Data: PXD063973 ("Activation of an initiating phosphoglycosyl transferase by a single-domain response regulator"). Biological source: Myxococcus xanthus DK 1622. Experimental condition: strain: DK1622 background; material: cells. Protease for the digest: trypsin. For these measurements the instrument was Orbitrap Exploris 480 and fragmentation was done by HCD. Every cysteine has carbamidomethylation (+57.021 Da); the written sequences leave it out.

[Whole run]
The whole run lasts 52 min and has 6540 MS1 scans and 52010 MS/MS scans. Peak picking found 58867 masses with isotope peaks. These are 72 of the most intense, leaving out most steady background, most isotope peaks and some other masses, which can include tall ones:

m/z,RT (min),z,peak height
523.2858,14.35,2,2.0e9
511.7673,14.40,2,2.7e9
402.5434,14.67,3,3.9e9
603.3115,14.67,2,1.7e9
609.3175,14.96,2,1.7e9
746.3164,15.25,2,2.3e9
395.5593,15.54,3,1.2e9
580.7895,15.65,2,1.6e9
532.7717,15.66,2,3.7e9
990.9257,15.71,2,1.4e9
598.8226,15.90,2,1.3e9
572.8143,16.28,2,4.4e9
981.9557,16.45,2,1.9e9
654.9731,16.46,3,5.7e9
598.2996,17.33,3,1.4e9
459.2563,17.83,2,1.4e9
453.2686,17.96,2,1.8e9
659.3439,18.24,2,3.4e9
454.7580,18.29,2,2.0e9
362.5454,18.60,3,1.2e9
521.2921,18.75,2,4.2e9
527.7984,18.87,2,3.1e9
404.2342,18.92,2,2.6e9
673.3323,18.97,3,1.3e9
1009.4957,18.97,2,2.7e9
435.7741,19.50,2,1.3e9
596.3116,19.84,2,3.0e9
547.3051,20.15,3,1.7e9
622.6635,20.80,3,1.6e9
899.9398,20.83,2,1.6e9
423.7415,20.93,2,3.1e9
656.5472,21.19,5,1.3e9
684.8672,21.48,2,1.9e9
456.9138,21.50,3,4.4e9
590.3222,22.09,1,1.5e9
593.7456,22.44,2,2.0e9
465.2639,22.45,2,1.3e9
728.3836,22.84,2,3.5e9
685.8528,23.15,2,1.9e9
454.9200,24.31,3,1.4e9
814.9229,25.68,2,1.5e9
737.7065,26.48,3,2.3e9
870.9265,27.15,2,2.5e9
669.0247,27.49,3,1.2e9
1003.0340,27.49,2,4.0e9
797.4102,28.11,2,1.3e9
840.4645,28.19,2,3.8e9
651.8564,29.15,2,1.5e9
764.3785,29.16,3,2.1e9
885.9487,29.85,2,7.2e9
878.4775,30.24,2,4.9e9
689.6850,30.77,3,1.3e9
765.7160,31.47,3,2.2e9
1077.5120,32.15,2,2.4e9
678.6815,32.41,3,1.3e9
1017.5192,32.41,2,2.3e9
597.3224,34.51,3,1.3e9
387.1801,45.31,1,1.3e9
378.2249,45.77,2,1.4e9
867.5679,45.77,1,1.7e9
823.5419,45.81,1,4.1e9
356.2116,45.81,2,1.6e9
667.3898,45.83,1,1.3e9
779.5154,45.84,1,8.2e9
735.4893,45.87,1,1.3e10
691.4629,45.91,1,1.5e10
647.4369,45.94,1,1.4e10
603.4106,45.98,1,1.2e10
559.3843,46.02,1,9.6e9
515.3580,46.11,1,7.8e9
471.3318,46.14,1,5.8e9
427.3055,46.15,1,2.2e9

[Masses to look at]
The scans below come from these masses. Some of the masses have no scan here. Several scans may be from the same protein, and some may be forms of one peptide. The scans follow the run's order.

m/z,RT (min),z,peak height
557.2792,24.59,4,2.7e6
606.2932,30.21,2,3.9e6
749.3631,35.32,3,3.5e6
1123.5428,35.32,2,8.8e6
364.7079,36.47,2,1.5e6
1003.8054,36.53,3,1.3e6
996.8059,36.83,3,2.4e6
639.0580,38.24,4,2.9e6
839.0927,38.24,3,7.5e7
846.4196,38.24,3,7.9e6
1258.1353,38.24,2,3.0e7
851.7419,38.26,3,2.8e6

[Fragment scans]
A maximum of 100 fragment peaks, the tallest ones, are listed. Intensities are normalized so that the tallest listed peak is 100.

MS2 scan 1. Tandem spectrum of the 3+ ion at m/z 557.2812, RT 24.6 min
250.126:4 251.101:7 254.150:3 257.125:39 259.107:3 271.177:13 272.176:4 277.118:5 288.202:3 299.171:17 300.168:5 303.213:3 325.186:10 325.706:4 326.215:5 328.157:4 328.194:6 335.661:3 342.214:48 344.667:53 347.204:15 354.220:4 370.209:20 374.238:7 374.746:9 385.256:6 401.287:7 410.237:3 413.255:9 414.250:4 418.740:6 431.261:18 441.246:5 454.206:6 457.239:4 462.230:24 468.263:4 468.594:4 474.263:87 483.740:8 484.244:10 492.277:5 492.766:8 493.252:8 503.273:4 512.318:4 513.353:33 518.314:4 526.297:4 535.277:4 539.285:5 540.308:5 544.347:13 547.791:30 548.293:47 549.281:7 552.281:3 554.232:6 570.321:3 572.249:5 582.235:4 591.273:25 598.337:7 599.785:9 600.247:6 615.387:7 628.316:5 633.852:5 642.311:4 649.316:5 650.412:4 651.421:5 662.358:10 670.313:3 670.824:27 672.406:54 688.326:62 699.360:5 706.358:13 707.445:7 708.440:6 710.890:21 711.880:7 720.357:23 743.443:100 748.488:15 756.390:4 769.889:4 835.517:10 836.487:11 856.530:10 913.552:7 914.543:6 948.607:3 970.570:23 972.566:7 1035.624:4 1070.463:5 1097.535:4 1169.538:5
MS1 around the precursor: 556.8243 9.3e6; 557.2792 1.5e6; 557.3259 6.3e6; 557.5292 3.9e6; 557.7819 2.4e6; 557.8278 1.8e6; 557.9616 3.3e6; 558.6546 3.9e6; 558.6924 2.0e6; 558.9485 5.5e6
Fragment matches: none
Top candidate: unknown
A peptide near this m/z would explain some peaks: AAGGIAGALGGIGK, charge 2, m/z 556.82; its peaks: b4 257.125, b5 370.209, y4 374.238, y5 431.261, b6 441.246, y6 544.347, y7 615.387, y8 672.406, y9 743.443, y10 856.530, y11 913.552, y12 970.570

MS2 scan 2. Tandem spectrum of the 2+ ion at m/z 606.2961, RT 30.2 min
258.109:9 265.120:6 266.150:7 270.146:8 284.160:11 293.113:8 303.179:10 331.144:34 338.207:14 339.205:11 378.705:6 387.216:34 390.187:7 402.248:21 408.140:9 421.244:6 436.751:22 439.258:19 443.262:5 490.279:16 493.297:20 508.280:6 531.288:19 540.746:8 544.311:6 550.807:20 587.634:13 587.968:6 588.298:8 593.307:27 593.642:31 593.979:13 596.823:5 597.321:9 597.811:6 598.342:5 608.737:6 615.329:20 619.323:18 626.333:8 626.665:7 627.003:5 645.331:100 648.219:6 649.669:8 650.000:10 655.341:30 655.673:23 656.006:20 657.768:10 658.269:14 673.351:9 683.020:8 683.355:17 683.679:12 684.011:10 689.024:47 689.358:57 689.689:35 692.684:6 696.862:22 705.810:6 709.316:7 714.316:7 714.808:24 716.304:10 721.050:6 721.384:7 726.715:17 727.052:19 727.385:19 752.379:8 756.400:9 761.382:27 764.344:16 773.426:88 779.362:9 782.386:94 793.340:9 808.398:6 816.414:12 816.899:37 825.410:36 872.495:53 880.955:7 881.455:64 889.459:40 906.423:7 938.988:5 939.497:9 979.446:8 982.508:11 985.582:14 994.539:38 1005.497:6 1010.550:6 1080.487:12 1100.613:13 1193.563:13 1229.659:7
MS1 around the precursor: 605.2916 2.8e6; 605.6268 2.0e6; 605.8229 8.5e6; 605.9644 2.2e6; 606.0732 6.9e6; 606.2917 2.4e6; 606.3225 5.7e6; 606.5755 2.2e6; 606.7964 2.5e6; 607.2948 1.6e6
Fragment matches: none
Top candidate: unknown
A peptide near this m/z would explain some peaks: ELLTSVKQEYEDIVKNEVQR, charge 4, m/z 605.82; its peaks: y2 303.179, y3 402.248, y4 531.288, y5 645.331, y6 773.426, y7 872.495, y8 985.582, y9 1100.613

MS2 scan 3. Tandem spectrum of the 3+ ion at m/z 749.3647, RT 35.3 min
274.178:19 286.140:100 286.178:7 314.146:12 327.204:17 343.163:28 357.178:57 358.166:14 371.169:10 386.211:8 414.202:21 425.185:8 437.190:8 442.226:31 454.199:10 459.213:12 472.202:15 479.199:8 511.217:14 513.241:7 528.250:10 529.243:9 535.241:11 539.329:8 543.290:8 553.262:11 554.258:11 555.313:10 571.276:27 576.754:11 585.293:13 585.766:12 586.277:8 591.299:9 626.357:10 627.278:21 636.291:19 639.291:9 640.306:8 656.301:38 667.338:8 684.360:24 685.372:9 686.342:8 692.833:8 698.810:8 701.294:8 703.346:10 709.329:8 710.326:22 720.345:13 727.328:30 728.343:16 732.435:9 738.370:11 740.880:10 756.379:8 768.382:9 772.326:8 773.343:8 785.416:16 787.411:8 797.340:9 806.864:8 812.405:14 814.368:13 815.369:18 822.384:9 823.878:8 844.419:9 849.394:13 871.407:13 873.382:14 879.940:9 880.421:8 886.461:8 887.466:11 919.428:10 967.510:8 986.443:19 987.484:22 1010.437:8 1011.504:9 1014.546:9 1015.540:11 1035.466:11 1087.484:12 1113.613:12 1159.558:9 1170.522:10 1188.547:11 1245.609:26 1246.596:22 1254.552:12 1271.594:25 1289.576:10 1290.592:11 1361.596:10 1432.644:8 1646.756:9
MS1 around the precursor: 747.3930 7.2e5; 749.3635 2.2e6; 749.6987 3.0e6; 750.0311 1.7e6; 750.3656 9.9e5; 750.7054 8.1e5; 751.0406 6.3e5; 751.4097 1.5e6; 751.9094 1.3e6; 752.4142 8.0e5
Fragment matches:
y3 +LAA	274.178
b3 +DVA	286.140
b4 +A	357.178
b5 +G	414.202
b6 +N	528.250
b7 +Q	656.301
b8 +A	727.328
b9 +S	814.368
b10 +G	871.407
b11 +D	986.443
b12 +T	1087.484
b14 +TT	1289.576
b17 +LED	1646.756
b6-17	511.217
b8-18	709.329
b8-17	710.326
b9-17	797.340
b13-18	1170.522
NQA internal	314.146
LNV internal	327.204
DLN internal	343.163
LED internal	358.166
AGNQ internal	371.169
TLED internal	459.213
Top candidate: DVAAGNQASGDTTTLEDLNVLAA
Match probability: 0.99

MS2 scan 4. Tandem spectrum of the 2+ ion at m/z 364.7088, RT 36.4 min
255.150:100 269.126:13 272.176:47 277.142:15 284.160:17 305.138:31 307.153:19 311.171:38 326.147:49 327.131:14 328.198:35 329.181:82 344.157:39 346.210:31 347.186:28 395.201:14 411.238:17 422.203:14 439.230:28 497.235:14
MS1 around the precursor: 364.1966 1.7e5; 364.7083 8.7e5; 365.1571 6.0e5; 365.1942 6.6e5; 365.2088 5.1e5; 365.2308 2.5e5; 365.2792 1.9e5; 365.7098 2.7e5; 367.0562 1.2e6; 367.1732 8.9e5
Fragment matches: none
Top candidate: no peptide assigned

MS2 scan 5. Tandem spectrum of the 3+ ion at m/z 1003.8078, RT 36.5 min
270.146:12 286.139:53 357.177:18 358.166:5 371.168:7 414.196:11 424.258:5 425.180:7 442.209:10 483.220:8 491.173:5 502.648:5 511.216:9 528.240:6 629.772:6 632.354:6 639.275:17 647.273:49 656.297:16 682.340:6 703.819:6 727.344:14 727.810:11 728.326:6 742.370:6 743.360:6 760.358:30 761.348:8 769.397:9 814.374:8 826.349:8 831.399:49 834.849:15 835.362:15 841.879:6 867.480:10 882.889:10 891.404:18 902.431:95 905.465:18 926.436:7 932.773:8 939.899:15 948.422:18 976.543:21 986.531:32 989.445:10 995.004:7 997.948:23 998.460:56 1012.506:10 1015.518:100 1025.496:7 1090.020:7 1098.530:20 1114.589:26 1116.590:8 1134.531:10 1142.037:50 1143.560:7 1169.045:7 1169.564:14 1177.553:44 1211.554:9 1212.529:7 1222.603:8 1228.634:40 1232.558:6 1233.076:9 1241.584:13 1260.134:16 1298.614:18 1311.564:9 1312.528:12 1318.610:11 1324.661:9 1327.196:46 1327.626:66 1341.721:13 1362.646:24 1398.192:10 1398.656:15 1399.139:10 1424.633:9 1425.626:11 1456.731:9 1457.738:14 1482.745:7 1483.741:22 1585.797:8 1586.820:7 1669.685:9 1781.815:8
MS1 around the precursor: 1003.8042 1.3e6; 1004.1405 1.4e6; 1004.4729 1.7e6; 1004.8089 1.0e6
Compared with scan 3, this peptide measures about 763.33 Da heavier. Recurring here: scan 3's b3, b4, b5, b6, b7, b8 and b9.
Fragment matches:
y4	491.173
y5 +R	647.273
y6 +L	760.358
y7 +A	831.399
y8 +A	902.431
y9 +L	1015.518
y10 +V	1114.589
y11 +N	1228.634
y12 +L	1341.721
y13 +D	1456.731
y14 +E	1585.797
y20^2	1098.530
y21^2 +S	1142.037
y22^2 +A	1177.553
y23^2 +Q	1241.584
y24^2 +N	1298.614
y26^2 +AG	1362.646
b3 +DVA	286.139
b4 +A	357.177
b5 +G	414.196
b6 +N	528.240
b7 +Q	656.297
b8 +A	727.344
b9 +S	814.374
b14	1311.564
b15 +L	1424.633
b18 +EDL	1781.815
b25^2	1260.134
y12-17	1324.661
y20-17^2	1090.020
y22-17^2	1169.045
y23-18^2	1232.558
y23-17^2	1233.076
y25-17^2	1318.610
b6-17	511.216
b7-17	639.275
AGNQ internal	371.168
b15 13C	1425.626
y13 13C	1457.738
Top candidate: DVAAGNQASGDTTTLEDLNVLAALRQNDD with a sodium ion in place of a proton (+21.982 Da); the site is not settled
Match probability: 0.90

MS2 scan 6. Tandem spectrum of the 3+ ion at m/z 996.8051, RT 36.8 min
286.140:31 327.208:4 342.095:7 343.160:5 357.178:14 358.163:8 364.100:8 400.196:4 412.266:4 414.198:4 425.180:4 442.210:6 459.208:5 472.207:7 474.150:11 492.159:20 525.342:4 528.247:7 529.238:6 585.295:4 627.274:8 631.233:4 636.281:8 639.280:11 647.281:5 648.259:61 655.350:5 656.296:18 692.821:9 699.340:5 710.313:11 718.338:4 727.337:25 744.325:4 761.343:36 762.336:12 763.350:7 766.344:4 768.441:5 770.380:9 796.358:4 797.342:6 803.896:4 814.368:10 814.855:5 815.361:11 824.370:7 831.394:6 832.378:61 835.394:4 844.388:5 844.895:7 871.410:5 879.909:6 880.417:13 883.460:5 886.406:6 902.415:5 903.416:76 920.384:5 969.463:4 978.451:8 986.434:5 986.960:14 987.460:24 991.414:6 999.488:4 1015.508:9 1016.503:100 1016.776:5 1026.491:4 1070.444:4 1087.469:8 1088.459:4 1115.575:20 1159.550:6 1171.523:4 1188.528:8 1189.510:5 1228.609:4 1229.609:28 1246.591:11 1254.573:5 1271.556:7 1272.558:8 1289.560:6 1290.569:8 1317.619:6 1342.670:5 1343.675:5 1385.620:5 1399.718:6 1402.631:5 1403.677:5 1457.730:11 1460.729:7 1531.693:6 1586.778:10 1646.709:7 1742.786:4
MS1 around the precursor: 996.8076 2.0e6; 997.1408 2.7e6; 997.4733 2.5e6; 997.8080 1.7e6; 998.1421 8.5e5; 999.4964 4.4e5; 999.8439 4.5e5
Compared with scan 5, the neutral mass is about 21.01 Da lighter. Recurring here: that scan's b3, b4, b5, b6, b7, b8 and b9.
Fragment matches:
y3 +N[+0.9840]DD	364.100
y4 +Q	492.159
y5 +R	648.259
y6 +L	761.343
y7 +A	832.378
y8 +A	903.416
y9 +L	1016.503
y10 +V	1115.575
y11 +N	1229.609
y13 +DL	1457.730
y14 +E	1586.778
b3 +DVA	286.140
b4 +A	357.178
b5 +G	414.198
b6 +N	528.247
b7 +Q	656.296
b8 +A	727.337
b9 +S	814.368
b11 +GD	986.434
b12 +T	1087.469
b13 +T	1188.528
b14 +T	1289.560
b15 +L	1402.631
b16 +E	1531.693
b17 +D	1646.709
y4-18	474.150
y5-17	631.233
y6-17	744.325
y7-17	815.361
y8-17	886.406
y9-17	999.488
b7-17	639.280
b8-17	710.313
b9-18	796.358
b9-17	797.342
b12-17	1070.444
b14-18	1271.556
b14-17	1272.558
b15-17	1385.620
b18-17	1742.786
a8	699.340
DLN internal	343.160
LED internal	358.163
RQN[+0.9840] internal	400.196
AALR internal	412.266
TLED internal	459.208
EDLN internal	472.207
b14 13C	1290.569
Top candidate: DVAAGNQASGDTTTLEDLNVLAALRQN[+0.9840]DD
Match probability: 0.90

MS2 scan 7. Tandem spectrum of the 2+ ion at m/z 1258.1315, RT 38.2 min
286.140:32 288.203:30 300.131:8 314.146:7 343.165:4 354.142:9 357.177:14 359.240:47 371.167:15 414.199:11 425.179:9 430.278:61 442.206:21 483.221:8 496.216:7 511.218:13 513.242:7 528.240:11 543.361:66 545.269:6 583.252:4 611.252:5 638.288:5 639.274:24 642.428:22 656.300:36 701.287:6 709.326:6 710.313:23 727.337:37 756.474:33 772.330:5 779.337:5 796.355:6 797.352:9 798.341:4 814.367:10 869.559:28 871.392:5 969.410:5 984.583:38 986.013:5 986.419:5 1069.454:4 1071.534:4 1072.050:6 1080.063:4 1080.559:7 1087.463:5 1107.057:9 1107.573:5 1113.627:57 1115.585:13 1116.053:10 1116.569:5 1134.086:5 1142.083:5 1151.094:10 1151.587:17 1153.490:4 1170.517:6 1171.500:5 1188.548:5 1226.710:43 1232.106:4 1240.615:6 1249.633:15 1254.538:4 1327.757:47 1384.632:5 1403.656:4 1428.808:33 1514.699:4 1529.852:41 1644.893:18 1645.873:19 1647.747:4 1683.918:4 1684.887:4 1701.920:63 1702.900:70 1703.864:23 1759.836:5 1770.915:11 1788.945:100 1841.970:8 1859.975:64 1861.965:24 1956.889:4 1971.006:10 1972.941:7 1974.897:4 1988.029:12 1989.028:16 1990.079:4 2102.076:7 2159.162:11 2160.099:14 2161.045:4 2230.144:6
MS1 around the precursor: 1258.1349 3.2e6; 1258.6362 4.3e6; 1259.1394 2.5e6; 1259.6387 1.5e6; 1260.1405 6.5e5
Against scan 3, the neutral mass is about 269.18 Da heavier. The peaks in common include that scan's b4, b5, b6, b7, b8, b9, b10 and b12. Moved by the same mass: that scan's y3 to 543.361 (y5 here).
Fragment matches:
y2 +LR	288.203
y3 +A	359.240
y4 +A	430.278
y5 +L	543.361
y6 +V	642.428
y7 +N	756.474
y8 +L	869.559
y9 +D	984.583
y10 +E	1113.627
y11 +L	1226.710
y12 +T	1327.757
y13 +T	1428.808
y14 +T	1529.852
y15 +D	1644.893
y17 +SG	1788.945
y18 +A	1859.975
y19 +Q	1988.029
y20 +N	2102.076
y22 +AG	2230.144
y23^2 +A	1151.094
b3 +DVA	286.140
b4 +A	357.177
b5 +G	414.199
b6 +N	528.240
b7 +Q	656.300
b8 +A	727.337
b9 +S	814.367
b10 +G	871.392
b11 +D	986.419
b12 +T	1087.463
y16-17	1684.887
y17-18	1770.915
y18-18	1841.970
y19-17	1971.006
y19-17^2	986.013
y21-17^2	1071.534
y22-17^2	1107.057
y23-18^2	1142.083
b6-17	511.218
b7-18	638.288
b7-17	639.274
b8-18	709.326
b8-17	710.313
b9-18	796.355
b12-18	1069.454
b15-18	1384.632
prec-17^2	1249.633
GNQ internal	300.131
NQA internal	314.146
AGNQ internal	371.167
y23^2 13C	1151.587
y19 13C	1989.028
Top candidate: DVAAGNQASGDTTTLEDLNVLAALR
Match probability: 0.99

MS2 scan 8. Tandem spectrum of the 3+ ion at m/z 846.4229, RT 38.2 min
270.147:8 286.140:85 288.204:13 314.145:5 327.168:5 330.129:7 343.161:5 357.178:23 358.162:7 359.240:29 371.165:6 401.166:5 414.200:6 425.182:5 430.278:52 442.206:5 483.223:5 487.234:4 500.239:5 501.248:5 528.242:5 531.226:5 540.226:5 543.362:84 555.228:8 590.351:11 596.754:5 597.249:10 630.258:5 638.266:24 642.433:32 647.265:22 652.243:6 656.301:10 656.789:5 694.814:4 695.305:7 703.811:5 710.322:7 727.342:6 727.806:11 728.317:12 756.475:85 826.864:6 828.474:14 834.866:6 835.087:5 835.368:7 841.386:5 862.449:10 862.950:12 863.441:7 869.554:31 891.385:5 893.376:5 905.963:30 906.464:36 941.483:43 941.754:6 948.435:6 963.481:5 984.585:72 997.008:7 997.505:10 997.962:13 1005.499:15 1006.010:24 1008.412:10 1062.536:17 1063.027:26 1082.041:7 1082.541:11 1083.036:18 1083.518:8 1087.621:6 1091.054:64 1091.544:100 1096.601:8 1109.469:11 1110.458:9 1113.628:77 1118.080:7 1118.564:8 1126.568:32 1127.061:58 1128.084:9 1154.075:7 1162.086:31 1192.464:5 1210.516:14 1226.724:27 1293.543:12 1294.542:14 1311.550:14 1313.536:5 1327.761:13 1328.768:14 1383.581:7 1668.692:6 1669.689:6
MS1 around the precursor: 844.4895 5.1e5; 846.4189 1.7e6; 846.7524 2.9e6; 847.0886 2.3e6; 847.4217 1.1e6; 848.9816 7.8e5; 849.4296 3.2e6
Against scan 7, the neutral mass is about 22.00 Da heavier. Recurring here: that scan's y5, y6, y7, y8, y9, y10, y11 and y12. Shifted by that mass, divided by the ion's charge: scan 7's b11 to 1008.412, y23^2 to 1162.086.
Fragment matches:
y2 +LR	288.204
y3 +A	359.240
y4 +A	430.278
y5 +L	543.362
y6 +V	642.433
y7 +N	756.475
y8 +L	869.554
y9 +D	984.585
y10 +E	1113.628
y11 +L	1226.724
y12 +T	1327.761
y16^2	862.449
y17^2 +S	905.963
y18^2 +A	941.483
y19^2 +Q	1005.499
y20^2 +N	1062.536
y21^2 +G	1091.054
y22^2 +A	1126.568
y23^2 +A	1162.086
b3 +DVA	286.140
b4 +A	357.178
b5 +G	414.200
b6 +N	528.242
b7 +Q	656.301
b8 +A	727.342
b11 +SGD[+21.9819]	1008.412
b13 +TT	1210.516
b14 +T	1311.550
b17 +LED	1668.692
y10-17	1096.601
y19-17^2	997.008
y21-18^2	1082.041
y21-17^2	1082.541
b8-17	710.322
b14-18	1293.543
NQA internal	314.145
DLN internal	343.161
LED internal	358.162
y16^2 13C	862.950
y17^2 13C	906.464
y19-17^2 13C	997.505
y21-17^2 13C	1083.036
y22^2 13C	1127.061
b14-18 13C	1294.542
y12 13C	1328.768
b17 13C	1669.689
Top candidate: DVAAGNQASGDTTTLEDLNVLAALR and a sodium ion in place of a proton (+21.982 Da), position not fixed by the fragments
Match probability: 0.90

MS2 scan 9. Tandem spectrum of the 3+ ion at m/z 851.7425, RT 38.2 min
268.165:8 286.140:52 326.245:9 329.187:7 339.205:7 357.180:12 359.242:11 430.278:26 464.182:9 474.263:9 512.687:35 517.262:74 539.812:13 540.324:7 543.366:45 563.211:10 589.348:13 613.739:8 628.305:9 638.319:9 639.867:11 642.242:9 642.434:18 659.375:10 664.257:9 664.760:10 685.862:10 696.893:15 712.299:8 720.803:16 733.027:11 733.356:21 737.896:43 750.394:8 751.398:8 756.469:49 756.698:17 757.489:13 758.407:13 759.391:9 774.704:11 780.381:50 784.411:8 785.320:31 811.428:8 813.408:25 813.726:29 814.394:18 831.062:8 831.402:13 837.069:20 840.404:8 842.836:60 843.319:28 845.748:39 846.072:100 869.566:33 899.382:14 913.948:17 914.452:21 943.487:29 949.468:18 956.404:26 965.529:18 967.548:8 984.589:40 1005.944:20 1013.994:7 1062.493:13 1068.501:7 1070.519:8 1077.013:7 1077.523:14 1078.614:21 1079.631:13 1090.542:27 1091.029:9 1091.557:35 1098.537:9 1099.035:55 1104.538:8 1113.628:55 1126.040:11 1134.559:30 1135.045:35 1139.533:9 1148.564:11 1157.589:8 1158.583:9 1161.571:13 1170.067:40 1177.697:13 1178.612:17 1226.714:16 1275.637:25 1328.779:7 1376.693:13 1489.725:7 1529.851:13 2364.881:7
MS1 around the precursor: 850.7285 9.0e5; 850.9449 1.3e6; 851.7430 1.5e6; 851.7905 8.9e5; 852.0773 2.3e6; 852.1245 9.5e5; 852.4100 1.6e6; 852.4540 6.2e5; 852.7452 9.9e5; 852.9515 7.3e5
Compared with scan 7, this peptide measures about 37.96 Da heavier. The peaks in common include scan 7's y5, y6, y7, y8, y9, y10, y11 and y14. Shifted by that mass, divided by the ion's charge: scan 7's y23^2 to 1170.067.
Fragment matches:
y3 +ALR	359.242
y4 +A	430.278
y5 +L	543.366
y6 +V	642.434
y7 +N	756.469
y8 +L	869.566
y9 +D	984.589
y10 +E	1113.628
y11 +L	1226.714
y14 +TTT	1529.851
y17^2 +SGD[+37.9469]	913.948
y18^2 +A	949.468
y20^2 +NQ	1070.519
y21^2 +G	1099.035
y22^2 +A	1134.559
y22^3	756.698
y23^2 +A	1170.067
y23^3	780.381
y24^3 +V	813.408
b3 +DVA	286.140
b4 +A	357.180
y9-17	967.548
y22-17^2	1126.040
y23-17^2	1161.571
a4	329.187
prec-18^3	845.748
prec-17^3	846.072
y17^2 13C	914.452
Top candidate: DVAAGNQASGDTTTLEDLNVLAALR plus a calcium ion in place of two protons (+37.947 Da), site not determined
Match probability: 0.90

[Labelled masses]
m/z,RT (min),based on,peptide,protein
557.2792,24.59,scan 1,unknown,-
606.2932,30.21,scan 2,unknown,-
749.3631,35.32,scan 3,DVAAGNQASGDTTTLEDLNVLAA,acsA
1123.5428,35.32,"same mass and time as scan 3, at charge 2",DVAAGNQASGDTTTLEDLNVLAA,acsA
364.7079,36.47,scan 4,unknown,-
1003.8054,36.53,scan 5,"DVAAGNQASGDTTTLEDLNVLAALRQNDD plus a sodium ion in place of a proton (+21.982 Da), site not determined",acsA
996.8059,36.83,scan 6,DVAAGNQASGDTTTLEDLNVLAALRQN[+0.9840]DD,acsA
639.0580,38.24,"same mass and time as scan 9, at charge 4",DVAAGNQASGDTTTLEDLNVLAALR with a calcium ion in place of two protons (+37.947 Da); the site is not settled,acsA
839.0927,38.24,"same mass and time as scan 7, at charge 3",DVAAGNQASGDTTTLEDLNVLAALR,acsA
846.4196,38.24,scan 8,"DVAAGNQASGDTTTLEDLNVLAALR, carrying a sodium ion in place of a proton (+21.982 Da) at an undetermined site",acsA
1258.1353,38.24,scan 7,DVAAGNQASGDTTTLEDLNVLAALR,acsA
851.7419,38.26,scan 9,"DVAAGNQASGDTTTLEDLNVLAALR and a calcium ion in place of two protons (+37.947 Da), position not fixed by the fragments",acsA

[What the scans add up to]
- Scans 3, 5, 6, 7, 8 and 9: 3 peptides of Acetyl-coenzyme A synthetase (acsA, Q1D984). These scans cover residues 630-658 of its 658 residues.